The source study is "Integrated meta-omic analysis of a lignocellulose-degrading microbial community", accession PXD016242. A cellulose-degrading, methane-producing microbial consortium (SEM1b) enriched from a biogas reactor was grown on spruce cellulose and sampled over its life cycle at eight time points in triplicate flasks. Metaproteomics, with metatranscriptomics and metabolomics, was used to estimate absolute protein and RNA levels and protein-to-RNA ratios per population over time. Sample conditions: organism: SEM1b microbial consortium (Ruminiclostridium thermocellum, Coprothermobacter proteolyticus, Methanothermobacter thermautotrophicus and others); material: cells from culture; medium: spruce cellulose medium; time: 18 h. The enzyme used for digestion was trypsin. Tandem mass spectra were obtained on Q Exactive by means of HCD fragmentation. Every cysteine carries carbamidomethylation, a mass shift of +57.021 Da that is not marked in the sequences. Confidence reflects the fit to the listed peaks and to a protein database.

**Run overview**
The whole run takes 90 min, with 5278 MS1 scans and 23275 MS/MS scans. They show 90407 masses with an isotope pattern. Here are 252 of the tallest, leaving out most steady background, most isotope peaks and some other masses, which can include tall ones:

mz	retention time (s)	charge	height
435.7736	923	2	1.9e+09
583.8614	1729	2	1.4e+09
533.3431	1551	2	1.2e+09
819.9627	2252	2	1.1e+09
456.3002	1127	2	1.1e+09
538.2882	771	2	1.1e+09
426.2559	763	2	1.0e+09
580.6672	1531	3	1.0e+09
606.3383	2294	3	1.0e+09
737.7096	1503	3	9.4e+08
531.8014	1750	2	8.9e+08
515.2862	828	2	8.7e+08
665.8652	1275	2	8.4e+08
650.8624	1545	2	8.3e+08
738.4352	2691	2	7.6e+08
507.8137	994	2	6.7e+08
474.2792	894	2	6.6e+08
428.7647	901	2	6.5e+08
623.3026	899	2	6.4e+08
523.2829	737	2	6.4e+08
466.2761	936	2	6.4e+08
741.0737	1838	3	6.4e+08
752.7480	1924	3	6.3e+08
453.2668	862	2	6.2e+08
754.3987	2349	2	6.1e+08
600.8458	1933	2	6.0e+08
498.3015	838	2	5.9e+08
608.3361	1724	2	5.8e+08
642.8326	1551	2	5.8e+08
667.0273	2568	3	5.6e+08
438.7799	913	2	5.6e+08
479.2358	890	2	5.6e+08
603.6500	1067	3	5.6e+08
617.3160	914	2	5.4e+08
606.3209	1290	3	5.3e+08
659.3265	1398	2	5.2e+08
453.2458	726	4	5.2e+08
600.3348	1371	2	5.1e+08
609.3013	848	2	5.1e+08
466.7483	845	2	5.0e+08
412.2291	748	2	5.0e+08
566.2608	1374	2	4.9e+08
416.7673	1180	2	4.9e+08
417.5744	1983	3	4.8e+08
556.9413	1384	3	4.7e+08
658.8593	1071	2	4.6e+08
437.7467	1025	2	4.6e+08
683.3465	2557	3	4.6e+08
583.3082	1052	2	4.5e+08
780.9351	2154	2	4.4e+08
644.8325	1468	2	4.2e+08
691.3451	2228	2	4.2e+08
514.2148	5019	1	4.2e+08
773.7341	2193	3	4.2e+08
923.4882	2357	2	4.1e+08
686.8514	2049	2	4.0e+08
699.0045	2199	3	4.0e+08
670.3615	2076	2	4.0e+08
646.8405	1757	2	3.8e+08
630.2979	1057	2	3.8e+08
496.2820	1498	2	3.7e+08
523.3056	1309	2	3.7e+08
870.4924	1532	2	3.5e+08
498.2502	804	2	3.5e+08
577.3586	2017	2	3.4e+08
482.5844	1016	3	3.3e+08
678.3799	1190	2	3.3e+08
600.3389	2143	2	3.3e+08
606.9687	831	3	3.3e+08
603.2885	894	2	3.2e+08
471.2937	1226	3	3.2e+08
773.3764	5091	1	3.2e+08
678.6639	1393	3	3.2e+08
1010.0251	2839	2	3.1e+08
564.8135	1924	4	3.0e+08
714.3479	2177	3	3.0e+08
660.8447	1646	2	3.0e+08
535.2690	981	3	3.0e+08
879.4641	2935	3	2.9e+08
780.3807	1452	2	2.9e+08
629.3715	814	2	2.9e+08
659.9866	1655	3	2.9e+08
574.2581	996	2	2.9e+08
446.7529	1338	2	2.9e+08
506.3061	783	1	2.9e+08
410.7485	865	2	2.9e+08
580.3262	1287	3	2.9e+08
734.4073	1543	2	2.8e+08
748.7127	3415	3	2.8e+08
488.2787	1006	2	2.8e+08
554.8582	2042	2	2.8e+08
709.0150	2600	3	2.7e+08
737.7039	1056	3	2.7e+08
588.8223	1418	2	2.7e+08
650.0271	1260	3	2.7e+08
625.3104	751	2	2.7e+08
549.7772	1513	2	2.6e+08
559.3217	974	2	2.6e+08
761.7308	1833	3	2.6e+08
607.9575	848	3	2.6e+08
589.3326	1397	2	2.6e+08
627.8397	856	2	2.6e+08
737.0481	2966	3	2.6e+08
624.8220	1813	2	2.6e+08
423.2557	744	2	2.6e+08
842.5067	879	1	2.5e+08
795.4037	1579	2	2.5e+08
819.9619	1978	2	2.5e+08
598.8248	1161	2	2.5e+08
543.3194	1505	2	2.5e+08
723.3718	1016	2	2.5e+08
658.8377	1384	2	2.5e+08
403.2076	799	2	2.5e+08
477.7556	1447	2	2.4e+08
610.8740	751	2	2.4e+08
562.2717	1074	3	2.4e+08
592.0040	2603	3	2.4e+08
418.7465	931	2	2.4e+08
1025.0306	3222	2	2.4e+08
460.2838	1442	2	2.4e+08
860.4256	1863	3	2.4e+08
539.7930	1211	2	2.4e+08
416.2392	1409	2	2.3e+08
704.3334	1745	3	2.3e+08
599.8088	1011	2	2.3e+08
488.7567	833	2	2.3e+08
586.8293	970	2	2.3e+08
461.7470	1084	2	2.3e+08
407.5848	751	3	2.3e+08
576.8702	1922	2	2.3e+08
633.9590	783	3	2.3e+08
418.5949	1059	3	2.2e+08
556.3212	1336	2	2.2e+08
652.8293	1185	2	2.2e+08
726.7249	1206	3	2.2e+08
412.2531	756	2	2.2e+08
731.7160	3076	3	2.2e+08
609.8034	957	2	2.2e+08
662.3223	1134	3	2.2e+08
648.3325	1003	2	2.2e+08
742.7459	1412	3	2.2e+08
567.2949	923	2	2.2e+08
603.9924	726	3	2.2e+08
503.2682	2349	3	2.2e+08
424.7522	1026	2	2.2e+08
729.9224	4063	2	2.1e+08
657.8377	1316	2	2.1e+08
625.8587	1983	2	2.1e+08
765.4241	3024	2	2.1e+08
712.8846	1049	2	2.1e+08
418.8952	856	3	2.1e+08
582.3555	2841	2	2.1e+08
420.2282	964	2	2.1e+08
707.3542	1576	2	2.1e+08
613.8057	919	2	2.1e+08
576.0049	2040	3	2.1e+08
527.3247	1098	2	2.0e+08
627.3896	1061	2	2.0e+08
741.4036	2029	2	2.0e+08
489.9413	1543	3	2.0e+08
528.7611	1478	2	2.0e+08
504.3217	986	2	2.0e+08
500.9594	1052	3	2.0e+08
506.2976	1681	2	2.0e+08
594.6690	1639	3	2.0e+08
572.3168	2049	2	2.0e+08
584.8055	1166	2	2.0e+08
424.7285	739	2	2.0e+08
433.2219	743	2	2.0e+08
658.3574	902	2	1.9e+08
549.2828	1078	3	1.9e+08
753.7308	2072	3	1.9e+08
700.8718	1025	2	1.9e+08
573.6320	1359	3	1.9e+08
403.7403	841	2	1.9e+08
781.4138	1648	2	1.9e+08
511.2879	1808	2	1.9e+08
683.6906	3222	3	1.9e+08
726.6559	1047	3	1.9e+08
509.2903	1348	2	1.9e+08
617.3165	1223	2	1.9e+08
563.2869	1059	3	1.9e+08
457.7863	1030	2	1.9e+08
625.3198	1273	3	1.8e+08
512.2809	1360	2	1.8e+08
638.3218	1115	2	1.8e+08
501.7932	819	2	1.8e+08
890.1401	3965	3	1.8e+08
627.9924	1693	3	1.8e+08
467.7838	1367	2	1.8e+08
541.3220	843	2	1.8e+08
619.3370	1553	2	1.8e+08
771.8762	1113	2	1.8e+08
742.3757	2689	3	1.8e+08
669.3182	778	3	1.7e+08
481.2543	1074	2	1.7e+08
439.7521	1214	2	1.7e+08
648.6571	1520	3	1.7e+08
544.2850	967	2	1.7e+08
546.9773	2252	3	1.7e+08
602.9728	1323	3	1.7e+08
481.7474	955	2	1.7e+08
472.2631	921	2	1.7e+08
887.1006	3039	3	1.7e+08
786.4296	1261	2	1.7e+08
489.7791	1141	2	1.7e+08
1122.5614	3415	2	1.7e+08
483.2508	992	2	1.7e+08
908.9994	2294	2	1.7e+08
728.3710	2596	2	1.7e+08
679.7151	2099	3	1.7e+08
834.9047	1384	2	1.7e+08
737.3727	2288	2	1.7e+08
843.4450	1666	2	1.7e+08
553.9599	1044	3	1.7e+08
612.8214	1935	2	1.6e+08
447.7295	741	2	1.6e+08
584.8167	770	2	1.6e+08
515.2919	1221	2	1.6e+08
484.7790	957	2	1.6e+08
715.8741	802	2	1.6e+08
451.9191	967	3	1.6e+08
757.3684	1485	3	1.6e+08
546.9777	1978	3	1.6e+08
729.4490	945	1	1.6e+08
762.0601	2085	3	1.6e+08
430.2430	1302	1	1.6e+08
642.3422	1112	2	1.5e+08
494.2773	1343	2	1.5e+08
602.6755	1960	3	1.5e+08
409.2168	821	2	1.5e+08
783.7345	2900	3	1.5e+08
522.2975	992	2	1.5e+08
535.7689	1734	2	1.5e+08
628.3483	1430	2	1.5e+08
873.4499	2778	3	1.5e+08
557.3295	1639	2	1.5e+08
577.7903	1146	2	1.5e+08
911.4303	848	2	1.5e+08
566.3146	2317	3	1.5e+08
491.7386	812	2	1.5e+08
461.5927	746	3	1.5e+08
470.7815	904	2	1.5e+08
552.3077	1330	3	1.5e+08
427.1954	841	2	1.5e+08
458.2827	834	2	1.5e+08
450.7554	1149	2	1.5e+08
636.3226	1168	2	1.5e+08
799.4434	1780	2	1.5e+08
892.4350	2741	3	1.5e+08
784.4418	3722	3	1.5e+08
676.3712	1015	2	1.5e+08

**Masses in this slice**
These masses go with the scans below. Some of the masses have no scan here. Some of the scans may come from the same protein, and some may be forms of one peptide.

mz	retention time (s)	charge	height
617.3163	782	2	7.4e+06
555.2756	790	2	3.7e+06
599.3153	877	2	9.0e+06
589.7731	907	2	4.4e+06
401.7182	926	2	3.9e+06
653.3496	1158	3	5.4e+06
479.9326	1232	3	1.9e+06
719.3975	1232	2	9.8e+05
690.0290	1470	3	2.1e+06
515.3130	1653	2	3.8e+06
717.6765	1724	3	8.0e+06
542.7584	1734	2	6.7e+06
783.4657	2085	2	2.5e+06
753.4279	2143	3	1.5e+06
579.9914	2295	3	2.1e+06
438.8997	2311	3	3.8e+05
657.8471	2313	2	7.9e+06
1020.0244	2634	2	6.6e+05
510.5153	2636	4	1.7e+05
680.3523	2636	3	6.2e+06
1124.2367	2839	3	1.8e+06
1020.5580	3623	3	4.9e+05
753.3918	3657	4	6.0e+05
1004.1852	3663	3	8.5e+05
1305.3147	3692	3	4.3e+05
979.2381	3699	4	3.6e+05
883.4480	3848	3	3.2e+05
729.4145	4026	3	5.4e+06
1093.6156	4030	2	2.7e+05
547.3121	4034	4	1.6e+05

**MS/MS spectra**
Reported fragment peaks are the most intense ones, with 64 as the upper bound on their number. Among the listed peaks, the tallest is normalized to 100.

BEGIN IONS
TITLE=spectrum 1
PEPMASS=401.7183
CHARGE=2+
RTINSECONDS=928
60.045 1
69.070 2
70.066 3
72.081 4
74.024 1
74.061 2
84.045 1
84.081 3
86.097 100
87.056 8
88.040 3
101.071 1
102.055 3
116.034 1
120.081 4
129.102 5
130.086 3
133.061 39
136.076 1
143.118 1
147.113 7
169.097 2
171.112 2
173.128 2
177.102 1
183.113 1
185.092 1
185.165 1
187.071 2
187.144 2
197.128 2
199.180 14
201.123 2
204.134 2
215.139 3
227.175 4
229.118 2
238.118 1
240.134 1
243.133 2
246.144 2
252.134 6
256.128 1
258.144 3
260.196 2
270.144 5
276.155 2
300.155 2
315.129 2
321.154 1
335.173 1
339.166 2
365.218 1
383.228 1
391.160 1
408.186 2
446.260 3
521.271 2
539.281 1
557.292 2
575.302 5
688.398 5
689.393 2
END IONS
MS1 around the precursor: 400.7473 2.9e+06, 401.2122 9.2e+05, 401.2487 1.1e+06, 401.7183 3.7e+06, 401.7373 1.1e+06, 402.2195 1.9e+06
Assignment: unassigned

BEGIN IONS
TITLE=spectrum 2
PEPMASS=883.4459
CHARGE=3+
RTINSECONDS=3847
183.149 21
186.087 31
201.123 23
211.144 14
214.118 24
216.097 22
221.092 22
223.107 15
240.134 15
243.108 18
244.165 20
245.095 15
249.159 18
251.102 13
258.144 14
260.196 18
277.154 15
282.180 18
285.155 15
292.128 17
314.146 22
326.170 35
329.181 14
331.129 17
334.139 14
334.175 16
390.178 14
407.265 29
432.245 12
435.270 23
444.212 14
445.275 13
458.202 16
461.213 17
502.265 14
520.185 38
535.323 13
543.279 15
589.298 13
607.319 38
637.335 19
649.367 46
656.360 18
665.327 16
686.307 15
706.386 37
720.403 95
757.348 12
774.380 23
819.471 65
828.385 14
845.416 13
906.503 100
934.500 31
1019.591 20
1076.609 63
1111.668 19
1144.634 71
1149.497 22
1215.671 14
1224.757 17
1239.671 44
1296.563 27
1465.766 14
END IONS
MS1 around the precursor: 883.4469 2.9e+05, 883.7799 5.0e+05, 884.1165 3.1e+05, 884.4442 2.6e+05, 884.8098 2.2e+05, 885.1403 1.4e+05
Assignment: AAAFDLNAACSGFIYGLSVANQFIK
P(correct): 0.99
Next best: none in contention
Protein: Beta-ketoacyl-[acyl-carrier-protein] synthase III (fabH, A3DDZ1, Acetivibrio thermocellus)
Fragment matches:
int(NA) 186.087
int(LS) 201.123
b3 214.118
int(YG) 221.092
int(GLS-H2O) 240.134
int(NQ) 243.108
int(IY-CO) 249.159
int(GLS) 258.144
y2 260.196
int(IY) 277.154
int(VAN) 285.155
int(SGF) 292.128
int(ANQ) 314.146
int(AFD) 334.139
int(IYG) 334.175
int(NQF) 390.178
y3 407.265
b5-H2O 458.202
int(ANQF) 461.213
y4 535.323
b6 589.298
y5 649.367
b7-NH3 686.307
y6 720.403
b8-NH3 757.348
b8 774.380
y7 819.471
b9-NH3 828.385
b9 845.416
y8 906.503
y9 1019.591
y10 1076.609
b12 1149.497
y11 1239.671
b13 1296.563

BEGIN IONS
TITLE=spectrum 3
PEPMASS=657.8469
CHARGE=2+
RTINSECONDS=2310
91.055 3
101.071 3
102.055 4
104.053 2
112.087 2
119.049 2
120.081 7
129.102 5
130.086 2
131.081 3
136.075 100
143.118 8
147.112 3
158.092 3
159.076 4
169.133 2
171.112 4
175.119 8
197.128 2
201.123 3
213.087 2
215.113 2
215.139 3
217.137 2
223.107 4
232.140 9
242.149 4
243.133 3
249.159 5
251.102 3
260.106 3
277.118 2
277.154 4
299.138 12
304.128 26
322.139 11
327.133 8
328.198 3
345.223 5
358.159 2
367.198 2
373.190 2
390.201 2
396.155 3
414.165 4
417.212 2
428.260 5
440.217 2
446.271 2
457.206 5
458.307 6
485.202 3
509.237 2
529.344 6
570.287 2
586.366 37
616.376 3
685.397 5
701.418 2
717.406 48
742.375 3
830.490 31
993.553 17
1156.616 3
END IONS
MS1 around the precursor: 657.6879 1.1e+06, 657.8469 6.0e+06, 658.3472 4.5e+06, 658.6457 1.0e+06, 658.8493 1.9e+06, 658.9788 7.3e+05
Assignment: ASYYLMGALLGR
P(correct): 0.99
Next best: none in contention
Protein: UDP-N-acetylglucosamine 1-carboxyvinyltransferase (murA, A3DHV1, Acetivibrio thermocellus)
Fragment matches:
imm(M) 104.053
imm(R-NH3) 112.087
a2 131.081
imm(Y) 136.075
int(LG-CO) 143.118
y1-NH3 158.092
b2 159.076
int(LG) 171.112
y1 175.119
y2-NH3 215.113
int(SY-CO) 223.107
y2 232.140
int(GAL) 242.149
int(YL-CO) 249.159
int(SY) 251.102
int(MGA) 260.106
int(YL) 277.154
int(YY-CO) 299.138
b3-H2O 304.128
b3 322.139
int(YY) 327.133
y3-NH3 328.198
y3 345.223
int(LMGA) 373.190
int(SYY-H2O) 396.155
int(SYY) 414.165
int(YYL) 440.217
a4 457.206
y4 458.307
b4 485.202
y5 529.344
y6 586.366
y7 717.406
y8 830.490
y9 993.553
y10 1156.616

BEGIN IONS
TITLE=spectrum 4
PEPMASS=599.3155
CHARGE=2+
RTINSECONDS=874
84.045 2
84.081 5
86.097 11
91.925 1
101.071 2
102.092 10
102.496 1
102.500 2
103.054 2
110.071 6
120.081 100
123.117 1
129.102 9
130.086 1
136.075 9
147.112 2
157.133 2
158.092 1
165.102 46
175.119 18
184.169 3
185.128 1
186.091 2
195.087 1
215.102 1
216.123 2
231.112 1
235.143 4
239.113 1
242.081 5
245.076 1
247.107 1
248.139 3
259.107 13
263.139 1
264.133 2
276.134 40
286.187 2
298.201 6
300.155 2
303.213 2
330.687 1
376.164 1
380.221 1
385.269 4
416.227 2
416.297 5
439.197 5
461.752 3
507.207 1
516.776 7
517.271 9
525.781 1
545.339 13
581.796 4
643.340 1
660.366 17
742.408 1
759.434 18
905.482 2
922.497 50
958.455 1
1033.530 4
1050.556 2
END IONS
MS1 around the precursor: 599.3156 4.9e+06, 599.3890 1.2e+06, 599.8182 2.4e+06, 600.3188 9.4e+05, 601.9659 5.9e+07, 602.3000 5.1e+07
Assignment: FQYVDELKR
P(correct): 0.99
Next best: none in contention
Protein: UDP-N-acetylglucosamine 1-carboxyvinyltransferase (murA, A3DHV1, Acetivibrio thermocellus)
Fragment matches:
imm(E-H2O) 84.045
imm(K-NH3) 84.081
imm(L/I) 86.097
imm(Q) 101.071
imm(F) 120.081
imm(Y) 136.075
y1-NH3 158.092
y1 175.119
int(VD) 215.102
int(YV-CO) 235.143
int(DE) 245.076
a2 248.139
b2-NH3 259.107
int(YV) 263.139
b2 276.134
y2-NH3 286.187
y2 303.213
y5++ 330.687
y6++ 380.221
y3 416.297
b3 439.197
y7++ 461.752
int(YVDE) 507.207
y8-H2O++ 516.776
y8-NH3++ 517.271
y8++ 525.781
y4 545.339
y5-NH3 643.340
y5 660.366
y6-NH3 742.408
y6 759.434
y7 922.497
y8-NH3 1033.530
y8 1050.556

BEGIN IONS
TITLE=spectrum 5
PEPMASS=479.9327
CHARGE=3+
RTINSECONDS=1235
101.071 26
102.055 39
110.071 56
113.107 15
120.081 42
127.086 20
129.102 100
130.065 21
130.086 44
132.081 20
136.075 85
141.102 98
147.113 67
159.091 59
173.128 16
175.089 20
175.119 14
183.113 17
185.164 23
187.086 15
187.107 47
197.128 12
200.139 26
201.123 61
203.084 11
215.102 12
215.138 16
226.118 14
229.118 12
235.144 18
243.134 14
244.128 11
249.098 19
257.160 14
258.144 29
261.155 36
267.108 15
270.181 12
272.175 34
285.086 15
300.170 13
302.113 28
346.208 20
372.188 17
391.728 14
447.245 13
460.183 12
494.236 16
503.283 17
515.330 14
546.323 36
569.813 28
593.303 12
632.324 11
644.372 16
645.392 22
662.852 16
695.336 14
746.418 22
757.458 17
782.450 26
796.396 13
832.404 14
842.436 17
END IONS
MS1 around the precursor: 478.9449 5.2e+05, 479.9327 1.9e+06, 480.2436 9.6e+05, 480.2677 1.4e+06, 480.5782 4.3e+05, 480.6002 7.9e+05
Assignment: IWDIQHVSLAQK
P(correct): 0.99
Next best: none in contention
Protein: Coenzyme A biosynthesis bifunctional protein CoaBC (coaBC, A3DF16, Acetivibrio thermocellus)
Fragment matches:
imm(Q) 101.071
imm(H) 110.071
y1-H2O 129.102
y1-NH3 130.086
y1 147.113
imm(W) 159.091
y2-H2O 257.160
y2-NH3 258.144
a2 272.175
b2 300.170
y3 346.208
y7++ 391.728
y8-NH3++ 447.245
int(DIQH) 494.236
y5 546.323
y10++ 569.813
y6 645.392
y11++ 662.852
y7 782.450

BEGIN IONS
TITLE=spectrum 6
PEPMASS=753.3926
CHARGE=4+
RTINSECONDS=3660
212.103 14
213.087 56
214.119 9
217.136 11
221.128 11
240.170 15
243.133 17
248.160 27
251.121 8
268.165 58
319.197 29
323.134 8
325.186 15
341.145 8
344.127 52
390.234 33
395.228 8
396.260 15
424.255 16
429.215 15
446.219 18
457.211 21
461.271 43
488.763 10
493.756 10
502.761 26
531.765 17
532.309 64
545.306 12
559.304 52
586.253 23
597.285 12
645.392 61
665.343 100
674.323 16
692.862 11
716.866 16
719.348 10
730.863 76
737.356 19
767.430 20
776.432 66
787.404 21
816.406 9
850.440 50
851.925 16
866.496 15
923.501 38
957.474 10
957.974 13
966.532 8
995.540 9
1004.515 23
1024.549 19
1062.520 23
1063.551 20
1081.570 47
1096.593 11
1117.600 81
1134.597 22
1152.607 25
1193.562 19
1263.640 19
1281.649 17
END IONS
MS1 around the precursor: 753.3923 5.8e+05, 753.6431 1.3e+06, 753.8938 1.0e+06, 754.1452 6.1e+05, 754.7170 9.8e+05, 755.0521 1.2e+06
Assignment: GVPGLPGGTSHSIIPDMIEAGTFMIAAAATK
P(correct): 0.90
Next best: none in contention
Protein: UDP-N-acetylglucosamine 1-carboxyvinyltransferase (murA, A3DHV1, Acetivibrio thermocellus)
Fragment matches:
int(PGG) 212.103
int(AAA) 214.119
y2 248.160
int(PGL) 268.165
y3 319.197
int(GLPG) 325.186
int(PDM) 344.127
y4 390.234
a5 396.260
b5 424.255
int(IPDM) 457.211
y5 461.271
y6 532.309
int(PDMIE) 586.253
y7 645.392
y8 776.432
y9 923.501
y10 1024.549
y11-H2O 1063.551
y11 1081.570
y12-H2O 1134.597
y12 1152.607
y13-H2O 1263.640
y13 1281.649

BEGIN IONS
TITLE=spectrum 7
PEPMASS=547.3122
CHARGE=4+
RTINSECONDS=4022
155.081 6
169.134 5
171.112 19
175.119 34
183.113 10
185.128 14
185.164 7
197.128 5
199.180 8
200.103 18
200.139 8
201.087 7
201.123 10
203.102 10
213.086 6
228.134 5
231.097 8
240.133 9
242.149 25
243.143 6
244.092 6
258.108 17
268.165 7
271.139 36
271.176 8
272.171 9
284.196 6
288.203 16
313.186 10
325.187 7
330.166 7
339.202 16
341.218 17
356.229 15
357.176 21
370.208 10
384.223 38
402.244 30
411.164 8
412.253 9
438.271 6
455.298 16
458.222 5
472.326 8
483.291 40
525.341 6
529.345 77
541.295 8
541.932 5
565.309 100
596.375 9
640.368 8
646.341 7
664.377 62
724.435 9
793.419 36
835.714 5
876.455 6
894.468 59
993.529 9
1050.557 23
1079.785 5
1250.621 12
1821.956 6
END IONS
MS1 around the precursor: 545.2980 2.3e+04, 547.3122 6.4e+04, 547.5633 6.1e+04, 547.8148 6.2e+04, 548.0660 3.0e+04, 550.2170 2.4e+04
Assignment: AGAALVIAGLVAEGVTEVYNIR
P(correct): 0.99
Next best: none in contention
Protein: UDP-N-acetylglucosamine 1-carboxyvinyltransferase (murA, A3DHV1, Acetivibrio thermocellus)
Fragment matches:
int(GL) 171.112
y1 175.119
int(VT-H2O) 183.113
int(AL) 185.128
b3 200.103
int(NI-CO) 200.139
int(AE) 201.087
int(VT) 201.123
int(TE-CO) 203.102
int(TE-H2O) 213.086
int(NI) 228.134
int(TE) 231.097
int(IAG) 242.149
a4 243.143
int(AEG) 258.108
b4 271.139
y2-NH3 271.176
int(ALV) 284.196
y2 288.203
int(GAAL) 313.186
int(VTE) 330.166
int(VIAG) 341.218
a5 356.229
int(VAEG) 357.176
b5 384.223
y3 402.244
a6 455.298
b6 483.291
y4 565.309
b7 596.375
y5 664.377
b9 724.435
y6 793.419
y7-H2O 876.455
y7 894.468
y8 993.529
y9 1050.557

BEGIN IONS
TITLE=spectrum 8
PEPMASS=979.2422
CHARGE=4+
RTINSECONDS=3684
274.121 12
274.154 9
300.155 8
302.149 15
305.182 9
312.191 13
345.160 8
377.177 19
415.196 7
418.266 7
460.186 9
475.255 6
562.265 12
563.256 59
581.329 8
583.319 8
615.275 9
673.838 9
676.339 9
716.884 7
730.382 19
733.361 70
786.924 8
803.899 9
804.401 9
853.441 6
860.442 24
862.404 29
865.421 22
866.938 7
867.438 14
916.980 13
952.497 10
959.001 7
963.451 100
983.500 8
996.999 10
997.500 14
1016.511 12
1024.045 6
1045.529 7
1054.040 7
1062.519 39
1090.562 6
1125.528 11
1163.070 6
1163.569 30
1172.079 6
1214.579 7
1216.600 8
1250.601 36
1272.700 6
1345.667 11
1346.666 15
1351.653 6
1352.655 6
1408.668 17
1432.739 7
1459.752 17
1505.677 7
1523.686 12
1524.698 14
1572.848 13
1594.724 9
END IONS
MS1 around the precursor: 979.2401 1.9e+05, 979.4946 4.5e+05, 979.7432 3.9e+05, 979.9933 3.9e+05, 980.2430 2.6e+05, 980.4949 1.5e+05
Assignment: TLPYPGFPTDLHPPTSVLLCLADGTSTVTEGIWDSR
P(correct): 0.90
Next best: none in contention
Protein: UDP-N-acetylglucosamine 1-carboxyvinyltransferase (murA, A3DHV1, Acetivibrio thermocellus)
Fragment matches:
int(LC) 274.121
int(LAD) 300.155
int(PGF) 302.149
b3 312.191
int(CLA) 345.160
y3 377.177
int(IWD) 415.196
int(CLAD) 460.186
b4 475.255
int(PYPGF) 562.265
y4 563.256
int(PGFPTD) 615.275
y5 676.339
y6 733.361
y7 862.404
y8 963.451
b19++ 1024.045
y9 1062.519
y10 1163.569
y11 1250.601
y12 1351.653
y12 isotope 1352.655
y13 1408.668
y14-H2O 1505.677
y14 1523.686
y14 isotope 1524.698
y15 1594.724

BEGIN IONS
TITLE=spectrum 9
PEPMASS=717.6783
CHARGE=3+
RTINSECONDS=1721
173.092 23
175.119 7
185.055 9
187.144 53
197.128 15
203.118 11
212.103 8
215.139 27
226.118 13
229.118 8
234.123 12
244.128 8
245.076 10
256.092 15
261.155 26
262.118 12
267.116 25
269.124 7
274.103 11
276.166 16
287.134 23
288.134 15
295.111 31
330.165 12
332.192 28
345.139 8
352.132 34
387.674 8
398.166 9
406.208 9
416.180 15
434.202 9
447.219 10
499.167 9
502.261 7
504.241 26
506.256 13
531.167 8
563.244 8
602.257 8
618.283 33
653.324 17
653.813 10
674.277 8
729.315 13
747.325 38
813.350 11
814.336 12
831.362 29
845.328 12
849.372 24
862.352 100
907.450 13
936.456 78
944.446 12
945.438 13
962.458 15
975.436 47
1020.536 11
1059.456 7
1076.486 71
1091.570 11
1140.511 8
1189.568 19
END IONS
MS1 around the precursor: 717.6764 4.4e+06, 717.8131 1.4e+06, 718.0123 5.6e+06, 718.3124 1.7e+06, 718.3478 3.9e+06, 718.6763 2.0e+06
Assignment: not identified
Several fragments fit a peptide of similar m/z: M[+15.9949]FGM[+15.9949]PWFTETR (2+), giving y1 175.119, y2 276.166, b2 295.111, b3 352.132, b4 499.167, y4 506.256, y5 653.324, y7 936.456, y9 1140.511

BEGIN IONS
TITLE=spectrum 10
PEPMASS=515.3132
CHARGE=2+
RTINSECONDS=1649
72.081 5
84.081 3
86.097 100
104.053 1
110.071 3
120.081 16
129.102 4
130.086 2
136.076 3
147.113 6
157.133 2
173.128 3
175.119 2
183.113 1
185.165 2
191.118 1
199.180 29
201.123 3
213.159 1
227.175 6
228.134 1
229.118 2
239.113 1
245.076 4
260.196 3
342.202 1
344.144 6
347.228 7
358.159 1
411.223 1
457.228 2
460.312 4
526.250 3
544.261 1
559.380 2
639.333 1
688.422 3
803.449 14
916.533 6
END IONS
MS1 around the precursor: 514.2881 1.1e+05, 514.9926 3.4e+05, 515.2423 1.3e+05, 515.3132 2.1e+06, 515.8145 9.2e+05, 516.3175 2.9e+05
Assignment: ILDEVLSIK
P(correct): 0.99
Next best: none in contention
Protein: Coenzyme A biosynthesis bifunctional protein CoaBC (coaBC, A3DF16, Acetivibrio thermocellus)
Fragment matches:
imm(V) 72.081
imm(K-NH3) 84.081
imm(L/I) 86.097
y1-H2O 129.102
y1-NH3 130.086
y1 147.113
int(LS-CO) 173.128
int(LS-H2O) 183.113
int(VL-CO) 185.165
a2 199.180
int(LS) 201.123
int(VL) 213.159
b2 227.175
int(LD) 229.118
int(DE) 245.076
y2 260.196
b3 342.202
int(DEV) 344.144
y3 347.228
int(LDE) 358.159
int(LDEV) 457.228
y4 460.312
y5 559.380
y6 688.422
y7 803.449
y8 916.533

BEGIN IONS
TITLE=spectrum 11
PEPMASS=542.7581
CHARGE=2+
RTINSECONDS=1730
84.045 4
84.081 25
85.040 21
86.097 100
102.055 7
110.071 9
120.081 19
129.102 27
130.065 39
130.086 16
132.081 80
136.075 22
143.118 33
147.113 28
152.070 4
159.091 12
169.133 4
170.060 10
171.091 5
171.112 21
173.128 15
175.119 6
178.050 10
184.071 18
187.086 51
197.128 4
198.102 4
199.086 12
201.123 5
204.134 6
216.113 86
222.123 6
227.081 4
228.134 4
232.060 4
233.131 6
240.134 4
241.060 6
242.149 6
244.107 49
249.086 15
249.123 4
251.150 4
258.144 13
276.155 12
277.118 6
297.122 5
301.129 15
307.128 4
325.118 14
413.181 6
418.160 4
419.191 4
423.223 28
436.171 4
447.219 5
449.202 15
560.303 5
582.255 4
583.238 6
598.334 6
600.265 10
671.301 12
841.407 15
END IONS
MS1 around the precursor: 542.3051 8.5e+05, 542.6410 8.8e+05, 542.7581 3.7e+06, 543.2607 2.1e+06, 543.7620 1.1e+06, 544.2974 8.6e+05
Assignment: not identified

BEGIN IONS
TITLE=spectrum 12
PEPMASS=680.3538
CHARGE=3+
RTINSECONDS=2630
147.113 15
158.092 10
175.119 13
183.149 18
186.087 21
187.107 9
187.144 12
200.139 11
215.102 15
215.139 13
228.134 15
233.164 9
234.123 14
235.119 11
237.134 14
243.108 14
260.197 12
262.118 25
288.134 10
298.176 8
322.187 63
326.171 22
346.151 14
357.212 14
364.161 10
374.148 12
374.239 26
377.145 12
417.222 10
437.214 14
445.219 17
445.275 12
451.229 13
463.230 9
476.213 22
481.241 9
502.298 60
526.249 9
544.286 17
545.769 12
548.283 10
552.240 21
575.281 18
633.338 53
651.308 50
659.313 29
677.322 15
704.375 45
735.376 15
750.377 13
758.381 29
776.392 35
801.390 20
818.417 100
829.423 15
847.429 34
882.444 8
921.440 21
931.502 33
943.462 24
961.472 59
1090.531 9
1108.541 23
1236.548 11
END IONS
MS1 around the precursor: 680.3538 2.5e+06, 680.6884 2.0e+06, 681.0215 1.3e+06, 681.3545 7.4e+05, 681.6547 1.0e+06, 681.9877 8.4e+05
Assignment: EPHVVDVANFLNAMGANIK
P(correct): 0.99
Next best: none in contention
Protein: UDP-N-acetylglucosamine 1-carboxyvinyltransferase (murA, A3DHV1, Acetivibrio thermocellus)
Fragment matches:
y1 147.113
int(AN-CO) 158.092
int(AN) 186.087
int(VD-CO) 187.107
int(LN-CO) 200.139
int(VD) 215.102
int(LN) 228.134
int(NF-CO) 234.123
int(PH) 235.119
int(HV) 237.134
int(GAN) 243.108
y2 260.197
int(NF) 262.118
b3-H2O 346.151
y3-NH3 357.212
b3 364.161
int(NAMG) 374.148
y3 374.239
b4-H2O 445.219
y4 445.275
int(HVVD) 451.229
b4 463.230
b9++ 481.241
y5 502.298
b5-H2O 544.286
b10-H2O++ 545.769
int(PHVVD) 548.283
y6 633.338
b6-H2O 659.313
b6 677.322
y7 704.375
b7-H2O 758.381
b7 776.392
y8-NH3 801.390
y8 818.417
b8-H2O 829.423
b8 847.429
y9 931.502
b9-H2O 943.462
b9 961.472
b10-H2O 1090.531
b10 1108.541

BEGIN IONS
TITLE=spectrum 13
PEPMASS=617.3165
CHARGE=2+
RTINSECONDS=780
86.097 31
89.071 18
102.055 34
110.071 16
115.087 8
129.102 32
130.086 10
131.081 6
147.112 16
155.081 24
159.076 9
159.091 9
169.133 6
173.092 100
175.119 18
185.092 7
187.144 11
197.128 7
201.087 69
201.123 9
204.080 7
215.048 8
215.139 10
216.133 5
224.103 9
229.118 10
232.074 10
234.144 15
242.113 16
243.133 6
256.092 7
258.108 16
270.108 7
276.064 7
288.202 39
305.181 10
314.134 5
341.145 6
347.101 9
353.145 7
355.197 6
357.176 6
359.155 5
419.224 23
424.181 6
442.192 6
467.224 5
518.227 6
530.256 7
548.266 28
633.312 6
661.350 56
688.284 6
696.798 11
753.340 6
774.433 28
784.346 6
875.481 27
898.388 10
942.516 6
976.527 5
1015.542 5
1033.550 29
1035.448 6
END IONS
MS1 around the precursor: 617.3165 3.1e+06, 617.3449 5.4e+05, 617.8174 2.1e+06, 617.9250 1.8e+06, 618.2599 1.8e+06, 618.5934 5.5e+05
Assignment: AEGTTIIENASK
P(correct): 0.99
Next best: none in contention
Protein: UDP-N-acetylglucosamine 1-carboxyvinyltransferase (murA, A3DHV1, Acetivibrio thermocellus)
Fragment matches:
imm(L/I) 86.097
imm(E) 102.055
y1-H2O 129.102
y1-NH3 130.086
int(GT-CO) 131.081
y1 147.112
int(GT) 159.076
a2 173.092
int(TI-CO) 187.144
int(TI-H2O) 197.128
b2 201.087
int(TI) 215.139
y2-H2O 216.133
y2 234.144
int(IE) 243.133
b3 258.108
y3 305.181
b4-H2O 341.145
int(IEN) 357.176
b4 359.155
y4 419.224
b5-H2O 442.192
y5-H2O 530.256
y5 548.266
y6 661.350
y7 774.433
y8 875.481
y9 976.527
y10-H2O 1015.542
y10 1033.550

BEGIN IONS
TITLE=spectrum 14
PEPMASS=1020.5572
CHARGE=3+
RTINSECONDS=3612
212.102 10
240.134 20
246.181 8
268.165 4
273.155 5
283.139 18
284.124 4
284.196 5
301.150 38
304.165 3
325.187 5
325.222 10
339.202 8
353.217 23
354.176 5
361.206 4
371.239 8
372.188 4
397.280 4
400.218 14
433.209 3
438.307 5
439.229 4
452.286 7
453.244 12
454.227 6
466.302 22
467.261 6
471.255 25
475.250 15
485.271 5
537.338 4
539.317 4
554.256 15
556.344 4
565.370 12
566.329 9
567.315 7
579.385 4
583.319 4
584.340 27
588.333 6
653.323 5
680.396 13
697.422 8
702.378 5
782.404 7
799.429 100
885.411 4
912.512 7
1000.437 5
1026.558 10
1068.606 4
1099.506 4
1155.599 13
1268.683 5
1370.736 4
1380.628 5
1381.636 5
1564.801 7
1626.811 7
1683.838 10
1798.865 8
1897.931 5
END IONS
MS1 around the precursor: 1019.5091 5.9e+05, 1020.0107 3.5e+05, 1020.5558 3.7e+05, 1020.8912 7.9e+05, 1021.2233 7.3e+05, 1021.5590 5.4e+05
Assignment: NSVVAIIPAAILVDGPCTIENIPNINDVK
P(correct): 0.99
Next best: none in contention
Protein: UDP-N-acetylglucosamine 1-carboxyvinyltransferase (murA, A3DHV1, Acetivibrio thermocellus)
Fragment matches:
int(PN) 212.102
int(PAA) 240.134
y2 246.181
a3 273.155
b3-H2O 283.139
b3-NH3 284.124
int(VAI) 284.196
b3 301.150
int(NIP) 325.187
int(IPAA) 353.217
y3 361.206
int(VAII) 397.280
b4 400.218
int(NIPN) 439.229
b5-H2O 453.244
b5-NH3 454.227
int(PAAIL) 466.302
b5 471.255
y4 475.250
int(PNIND) 554.256
a6 556.344
int(PAAILV) 565.370
b6-H2O 566.329
b6-NH3 567.315
b6 584.340
y5 588.333
int(PNINDV) 653.323
b7-NH3 680.396
b7 697.422
y6 702.378
y7-NH3 782.404
y7 799.429
y8 912.512
y9 1026.558
y10 1155.599
y11 1268.683
y14 1626.811
y15 1683.838
y16 1798.865
y17 1897.931

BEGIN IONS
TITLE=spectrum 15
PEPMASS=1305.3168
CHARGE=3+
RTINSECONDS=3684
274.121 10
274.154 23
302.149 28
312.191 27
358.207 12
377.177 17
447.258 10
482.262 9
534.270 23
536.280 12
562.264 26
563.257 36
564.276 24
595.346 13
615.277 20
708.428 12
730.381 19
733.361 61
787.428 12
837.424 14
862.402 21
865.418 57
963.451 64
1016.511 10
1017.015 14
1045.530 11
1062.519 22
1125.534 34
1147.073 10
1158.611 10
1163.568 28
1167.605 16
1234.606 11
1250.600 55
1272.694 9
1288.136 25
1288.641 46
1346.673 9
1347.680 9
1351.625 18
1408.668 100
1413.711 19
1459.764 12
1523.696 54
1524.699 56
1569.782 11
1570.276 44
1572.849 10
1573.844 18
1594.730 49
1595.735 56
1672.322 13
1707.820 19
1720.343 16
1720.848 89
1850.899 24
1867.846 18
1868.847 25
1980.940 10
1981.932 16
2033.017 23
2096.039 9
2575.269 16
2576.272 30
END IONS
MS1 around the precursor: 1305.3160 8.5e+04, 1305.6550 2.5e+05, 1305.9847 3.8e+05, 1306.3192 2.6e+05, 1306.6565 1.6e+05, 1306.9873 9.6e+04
Same neutral mass as scan 8, in a different charge state and at about the same time. The peaks in common include that scan's y7, y8, y9, y10, y11, y13, y14 and y15.
Assignment: TLPYPGFPTDLHPPTSVLLCLADGTSTVTEGIWDSR
P(correct): 0.99
Next best: none in contention
Protein: UDP-N-acetylglucosamine 1-carboxyvinyltransferase (murA, A3DHV1, Acetivibrio thermocellus)
Fragment matches:
int(LC) 274.121
int(PGF) 302.149
b3 312.191
y3 377.177
int(PPTSV) 482.262
int(PYPGF) 562.264
y4 563.257
int(PTDLH) 564.276
int(PPTSVL) 595.346
int(PGFPTD) 615.277
y6 733.361
y7 862.402
y8 963.451
y9 1062.519
y10 1163.568
y11 1250.600
y24++ 1288.136
y24++ isotope 1288.641
y13 1408.668
y14 1523.696
y14 isotope 1524.699
y29++ 1569.782
y15 1594.730
y15 isotope 1595.735
y16 1707.820
y32++ 1720.343
y17 1867.846
y17 isotope 1868.847
y18 1980.940
y18 isotope 1981.932
y24 2575.269
y24 isotope 2576.272

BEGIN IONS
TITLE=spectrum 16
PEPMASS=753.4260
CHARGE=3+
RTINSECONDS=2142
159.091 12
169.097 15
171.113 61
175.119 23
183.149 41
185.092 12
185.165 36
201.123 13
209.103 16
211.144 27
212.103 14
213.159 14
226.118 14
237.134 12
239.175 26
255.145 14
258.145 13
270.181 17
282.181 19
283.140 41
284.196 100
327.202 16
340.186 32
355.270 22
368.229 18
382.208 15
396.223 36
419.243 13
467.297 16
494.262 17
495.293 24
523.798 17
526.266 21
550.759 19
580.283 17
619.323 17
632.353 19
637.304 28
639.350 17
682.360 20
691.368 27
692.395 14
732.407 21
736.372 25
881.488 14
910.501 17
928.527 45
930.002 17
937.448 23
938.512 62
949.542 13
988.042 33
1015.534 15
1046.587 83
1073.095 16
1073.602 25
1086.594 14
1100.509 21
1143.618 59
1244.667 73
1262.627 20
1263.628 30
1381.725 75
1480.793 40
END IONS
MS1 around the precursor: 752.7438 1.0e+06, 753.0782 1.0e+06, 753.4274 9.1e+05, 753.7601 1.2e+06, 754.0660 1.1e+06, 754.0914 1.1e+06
Assignment: IGLVGGPAIVHTGSAPVIAEMIR
P(correct): 0.99
Next best: none in contention
Protein: Ornithine cyclodeaminase (MTH_867, O26953, Methanothermobacter thermautotrophicus)
Fragment matches:
int(PA) 169.097
b2 171.113
y1 175.119
int(LV-CO) 185.165
int(GGP) 212.103
int(LV) 213.159
int(GPA) 226.118
int(VH) 237.134
int(GLV) 270.181
int(PAI) 282.181
int(GGPA) 283.140
b3 284.196
int(GLVG) 327.202
y3 419.243
y5 619.323
y13-H2O++ 682.360
y13++ 691.368
y6 732.407
y17++ 881.488
y8 928.527
y19-NH3++ 930.002
y19++ 938.512
y20++ 988.042
y22++ 1073.095
y22++ isotope 1073.602
y10 1086.594
y11 1143.618
y12 1244.667
y13 1381.725
y14 1480.793

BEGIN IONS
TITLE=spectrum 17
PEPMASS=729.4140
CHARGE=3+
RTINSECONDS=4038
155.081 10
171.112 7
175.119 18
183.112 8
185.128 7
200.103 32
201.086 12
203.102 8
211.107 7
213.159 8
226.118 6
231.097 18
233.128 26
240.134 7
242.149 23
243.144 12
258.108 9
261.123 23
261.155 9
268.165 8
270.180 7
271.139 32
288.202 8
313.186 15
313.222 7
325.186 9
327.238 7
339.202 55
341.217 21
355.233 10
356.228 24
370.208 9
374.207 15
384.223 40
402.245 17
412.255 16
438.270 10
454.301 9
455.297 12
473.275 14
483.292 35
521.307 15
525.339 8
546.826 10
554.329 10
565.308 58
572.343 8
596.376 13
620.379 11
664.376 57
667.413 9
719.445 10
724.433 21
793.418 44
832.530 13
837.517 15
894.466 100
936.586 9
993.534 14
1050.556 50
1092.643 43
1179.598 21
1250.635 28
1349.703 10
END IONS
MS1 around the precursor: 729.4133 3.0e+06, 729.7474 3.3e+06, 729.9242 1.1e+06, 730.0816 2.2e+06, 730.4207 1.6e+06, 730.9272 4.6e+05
Same neutral mass as scan 7, in a different charge state and at about the same time. Recurring here: scan 7's y2, y3, y4, y5, y6, y7, y8 and y9.
Assignment: AGAALVIAGLVAEGVTEVYNIR
P(correct): 0.99
Next best: none in contention
Protein: UDP-N-acetylglucosamine 1-carboxyvinyltransferase (murA, A3DHV1, Acetivibrio thermocellus)
Fragment matches:
int(GL) 171.112
y1 175.119
int(AL) 185.128
b3 200.103
int(AE) 201.086
int(TE-CO) 203.102
int(LV) 213.159
int(TE) 231.097
int(IAG) 242.149
a4 243.144
int(AEG) 258.108
int(GLV) 270.180
b4 271.139
y2 288.202
int(GAAL) 313.186
int(VIAG) 341.217
int(AALV) 355.233
a5 356.228
b5 384.223
y3 402.245
a6 455.297
b6 483.292
y4 565.308
b7 596.376
y5 664.376
b8 667.413
b9 724.433
y6 793.418
b10 837.517
y7 894.466
b11 936.586
y8 993.534
y9 1050.556
y10 1179.598
y11 1250.635
y12 1349.703

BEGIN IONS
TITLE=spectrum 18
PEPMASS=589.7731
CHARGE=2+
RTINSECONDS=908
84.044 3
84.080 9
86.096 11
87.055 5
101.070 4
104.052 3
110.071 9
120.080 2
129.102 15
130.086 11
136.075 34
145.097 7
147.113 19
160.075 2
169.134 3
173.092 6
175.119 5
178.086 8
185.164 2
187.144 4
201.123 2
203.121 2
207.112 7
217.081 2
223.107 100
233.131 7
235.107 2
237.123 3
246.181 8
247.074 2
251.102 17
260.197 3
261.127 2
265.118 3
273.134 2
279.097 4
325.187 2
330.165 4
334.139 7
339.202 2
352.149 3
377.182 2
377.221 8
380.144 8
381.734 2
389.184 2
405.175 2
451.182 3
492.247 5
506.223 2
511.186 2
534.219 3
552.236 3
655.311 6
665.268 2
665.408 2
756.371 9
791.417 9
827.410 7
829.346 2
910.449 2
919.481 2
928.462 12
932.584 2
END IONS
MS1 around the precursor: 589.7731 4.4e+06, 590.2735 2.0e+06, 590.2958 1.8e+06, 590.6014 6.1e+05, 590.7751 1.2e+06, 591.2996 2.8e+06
Assignment: SYTATYDMVK
P(correct): 0.99
Next best: none in contention
Protein: UDP-N-acetylglucosamine 1-carboxyvinyltransferase (murA, A3DHV1, Acetivibrio thermocellus)
Fragment matches:
imm(K-NH3) 84.080
imm(M) 104.052
y1-H2O 129.102
y1-NH3 130.086
imm(Y) 136.075
int(TA-CO) 145.097
y1 147.113
int(TA) 173.092
a2 223.107
int(YT-CO) 237.123
y2 246.181
int(DM) 247.074
b2 251.102
int(YT) 265.118
int(YD) 279.097
b3-H2O 334.139
b3 352.149
y3 377.221
int(TYD) 380.144
b4-H2O 405.175
int(ATYD) 451.182
y4 492.247
b5-H2O 506.223
int(TYDM) 511.186
y5 655.311

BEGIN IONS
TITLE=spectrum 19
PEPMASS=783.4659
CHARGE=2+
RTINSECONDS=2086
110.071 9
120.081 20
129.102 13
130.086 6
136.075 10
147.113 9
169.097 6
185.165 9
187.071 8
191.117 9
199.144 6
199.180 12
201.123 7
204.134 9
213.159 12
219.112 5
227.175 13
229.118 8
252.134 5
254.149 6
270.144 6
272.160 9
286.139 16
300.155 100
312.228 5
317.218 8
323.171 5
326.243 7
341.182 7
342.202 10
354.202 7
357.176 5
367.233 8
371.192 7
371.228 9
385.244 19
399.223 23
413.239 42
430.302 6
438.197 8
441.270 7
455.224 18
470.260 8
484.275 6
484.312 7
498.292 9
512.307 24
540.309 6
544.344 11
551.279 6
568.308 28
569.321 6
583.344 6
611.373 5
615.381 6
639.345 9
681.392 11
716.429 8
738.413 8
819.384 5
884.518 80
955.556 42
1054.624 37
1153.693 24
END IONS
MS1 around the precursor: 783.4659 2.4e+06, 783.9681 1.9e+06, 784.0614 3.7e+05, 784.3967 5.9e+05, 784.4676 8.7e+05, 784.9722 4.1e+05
Assignment: ADLIVVAPATANIIGK
P(correct): 0.99
Next best: none in contention
Protein: Coenzyme A biosynthesis bifunctional protein CoaBC (coaBC, A3DF16, Acetivibrio thermocellus)
Fragment matches:
y1-H2O 129.102
y1-NH3 130.086
y1 147.113
int(AP) 169.097
int(IV-CO) 185.165
b2 187.071
int(VV) 199.144
int(LI-CO) 199.180
int(DL-CO) 201.123
y2 204.134
int(IV) 213.159
int(LI) 227.175
int(DL) 229.118
int(PAT-H2O) 252.134
int(PAT) 270.144
a3 272.160
b3 300.155
int(IVV) 312.228
y3 317.218
int(LIV) 326.243
int(APAT) 341.182
int(DLI) 342.202
int(VVAP) 367.233
a4 385.244
b4 413.239
y4 430.302
int(DLIV) 441.270
int(PATAN) 455.224
a5 484.312
b5 512.307
y5 544.344
int(PATANI) 568.308
b6 611.373
y6 615.381
y7 716.429
y9 884.518
y10 955.556
y11 1054.624
y12 1153.693
Another precursor seems to contribute: GIDIALFSAGASVSEK (2+), giving b3 286.139, b4 399.223, b5 470.260, b6 583.344

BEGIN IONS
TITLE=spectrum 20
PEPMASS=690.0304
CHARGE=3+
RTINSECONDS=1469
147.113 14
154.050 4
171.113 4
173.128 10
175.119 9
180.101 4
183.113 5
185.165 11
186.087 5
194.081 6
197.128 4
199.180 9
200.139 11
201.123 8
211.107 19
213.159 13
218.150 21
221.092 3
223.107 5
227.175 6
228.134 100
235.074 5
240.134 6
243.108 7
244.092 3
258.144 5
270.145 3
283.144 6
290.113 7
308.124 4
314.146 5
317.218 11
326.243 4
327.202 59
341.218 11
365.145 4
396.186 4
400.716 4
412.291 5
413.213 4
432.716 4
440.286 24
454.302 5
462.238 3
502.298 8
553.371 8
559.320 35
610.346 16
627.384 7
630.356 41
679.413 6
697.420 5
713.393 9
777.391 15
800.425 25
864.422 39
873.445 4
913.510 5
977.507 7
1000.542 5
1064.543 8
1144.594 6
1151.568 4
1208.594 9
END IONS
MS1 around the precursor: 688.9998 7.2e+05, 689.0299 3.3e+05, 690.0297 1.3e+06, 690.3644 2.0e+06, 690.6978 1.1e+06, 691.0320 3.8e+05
Assignment: NILDRTSNVKELDFM[+31.9898]IK
P(correct): 0.30
Next best: none in contention
Protein: Nuclease SbcCD subunit C (Cthe_0944, A3DDZ9, Acetivibrio thermocellus), if the peptide is right
Fragment matches:
y1 147.113
a2 200.139
b2-NH3 211.107
b2 228.134
b3 341.218
b7++ 400.716
b6 713.393
b7 800.425

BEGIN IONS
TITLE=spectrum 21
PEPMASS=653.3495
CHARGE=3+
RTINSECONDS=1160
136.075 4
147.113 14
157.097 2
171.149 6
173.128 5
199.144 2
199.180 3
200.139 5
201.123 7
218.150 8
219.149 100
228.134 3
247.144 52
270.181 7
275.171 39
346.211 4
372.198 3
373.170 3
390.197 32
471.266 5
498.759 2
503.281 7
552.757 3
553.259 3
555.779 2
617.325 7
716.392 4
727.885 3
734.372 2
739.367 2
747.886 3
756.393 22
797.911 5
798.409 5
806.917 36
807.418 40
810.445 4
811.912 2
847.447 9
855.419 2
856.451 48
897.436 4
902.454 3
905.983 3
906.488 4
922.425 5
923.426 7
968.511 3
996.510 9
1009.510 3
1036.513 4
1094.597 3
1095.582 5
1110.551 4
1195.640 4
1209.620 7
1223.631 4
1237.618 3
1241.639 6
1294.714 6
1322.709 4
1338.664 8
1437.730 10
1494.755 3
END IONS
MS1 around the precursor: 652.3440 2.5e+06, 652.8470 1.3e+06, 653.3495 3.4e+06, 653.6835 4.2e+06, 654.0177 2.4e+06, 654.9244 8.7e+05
Assignment: FVVTGGRPLEGEVNIN[+0.9840]GAK
P(correct): 0.99
Next best: none in contention
Protein: UDP-N-acetylglucosamine 1-carboxyvinyltransferase (murA, A3DHV1, Acetivibrio thermocellus)
Fragment matches:
y1 147.113
int(VV-CO) 171.149
int(VV) 199.144
y2-H2O 200.139
y2-NH3 201.123
y2 218.150
a2 219.149
int(NI) 228.134
b2 247.144
y3 275.171
b3 346.211
int(TGGR) 372.198
y4-NH3 373.170
y4 390.197
y5 503.281
y6 617.325
y7 716.392
y14++ 727.885
y15-NH3++ 747.886
y15++ 756.393
y16-H2O++ 797.911
y16-NH3++ 798.409
y16++ 806.917
y16++ isotope 807.418
y17-H2O++ 847.447
y17++ 856.451
y9 902.454
y18++ 905.983
y18++ isotope 906.488
b11-H2O 1095.582
y12-H2O 1223.631
y12 1241.639
y15-NH3 1494.755

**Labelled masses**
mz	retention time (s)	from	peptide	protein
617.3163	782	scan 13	AEGTTIIENASK	murA
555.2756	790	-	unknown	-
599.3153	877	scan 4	FQYVDELKR	murA
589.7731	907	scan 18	SYTATYDMVK	murA
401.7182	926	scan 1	unknown	-
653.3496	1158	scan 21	FVVTGGRPLEGEVNIN[+0.9840]GAK	murA
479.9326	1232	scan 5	IWDIQHVSLAQK	coaBC
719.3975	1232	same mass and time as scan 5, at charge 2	IWDIQHVSLAQK	coaBC
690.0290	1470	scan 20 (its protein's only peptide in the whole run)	NILDRTSNVKELDFM[+31.9898]IK (only a guess)	Nuclease SbcCD subunit C (A3DDZ9), if the peptide is right (rests on one peptide)
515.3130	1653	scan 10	ILDEVLSIK	coaBC
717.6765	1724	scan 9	unknown	-
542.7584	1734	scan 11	unknown	-
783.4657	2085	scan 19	ADLIVVAPATANIIGK	coaBC
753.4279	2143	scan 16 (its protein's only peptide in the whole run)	IGLVGGPAIVHTGSAPVIAEMIR	MTH_867 (rests on one peptide)
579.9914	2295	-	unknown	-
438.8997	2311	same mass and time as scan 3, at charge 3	ASYYLMGALLGR	murA
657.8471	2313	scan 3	ASYYLMGALLGR	murA
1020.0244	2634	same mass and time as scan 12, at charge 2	EPHVVDVANFLNAMGANIK	murA
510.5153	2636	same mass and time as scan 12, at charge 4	EPHVVDVANFLNAMGANIK	murA
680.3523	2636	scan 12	EPHVVDVANFLNAMGANIK	murA
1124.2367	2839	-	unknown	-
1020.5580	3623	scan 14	NSVVAIIPAAILVDGPCTIENIPNINDVK	murA
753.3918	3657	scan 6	GVPGLPGGTSHSIIPDMIEAGTFMIAAAATK	murA
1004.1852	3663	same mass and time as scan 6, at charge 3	GVPGLPGGTSHSIIPDMIEAGTFMIAAAATK	murA
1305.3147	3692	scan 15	TLPYPGFPTDLHPPTSVLLCLADGTSTVTEGIWDSR	murA
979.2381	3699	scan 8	TLPYPGFPTDLHPPTSVLLCLADGTSTVTEGIWDSR	murA
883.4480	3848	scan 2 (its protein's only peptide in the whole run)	AAAFDLNAACSGFIYGLSVANQFIK	fabH (rests on one peptide)
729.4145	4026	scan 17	AGAALVIAGLVAEGVTEVYNIR	murA
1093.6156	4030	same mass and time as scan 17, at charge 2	AGAALVIAGLVAEGVTEVYNIR	murA
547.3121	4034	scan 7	AGAALVIAGLVAEGVTEVYNIR	murA

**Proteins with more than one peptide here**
- Scans 3, 4, 6, 7, 8, 12, 13, 14, 15, 17, 18 and 21: 10 peptides of UDP-N-acetylglucosamine 1-carboxyvinyltransferase (murA, A3DHV1, Acetivibrio thermocellus). These scans cover residues 4-51, 81-90, 94-105, 177-207, 218-248, 297-341 and 373-394 of its 417 residues.
- Scans 5, 10 and 19: 3 peptides of Coenzyme A biosynthesis bifunctional protein CoaBC (coaBC, A3DF16, Acetivibrio thermocellus). These scans cover residues 69-96 and 388-396 of its 398 residues.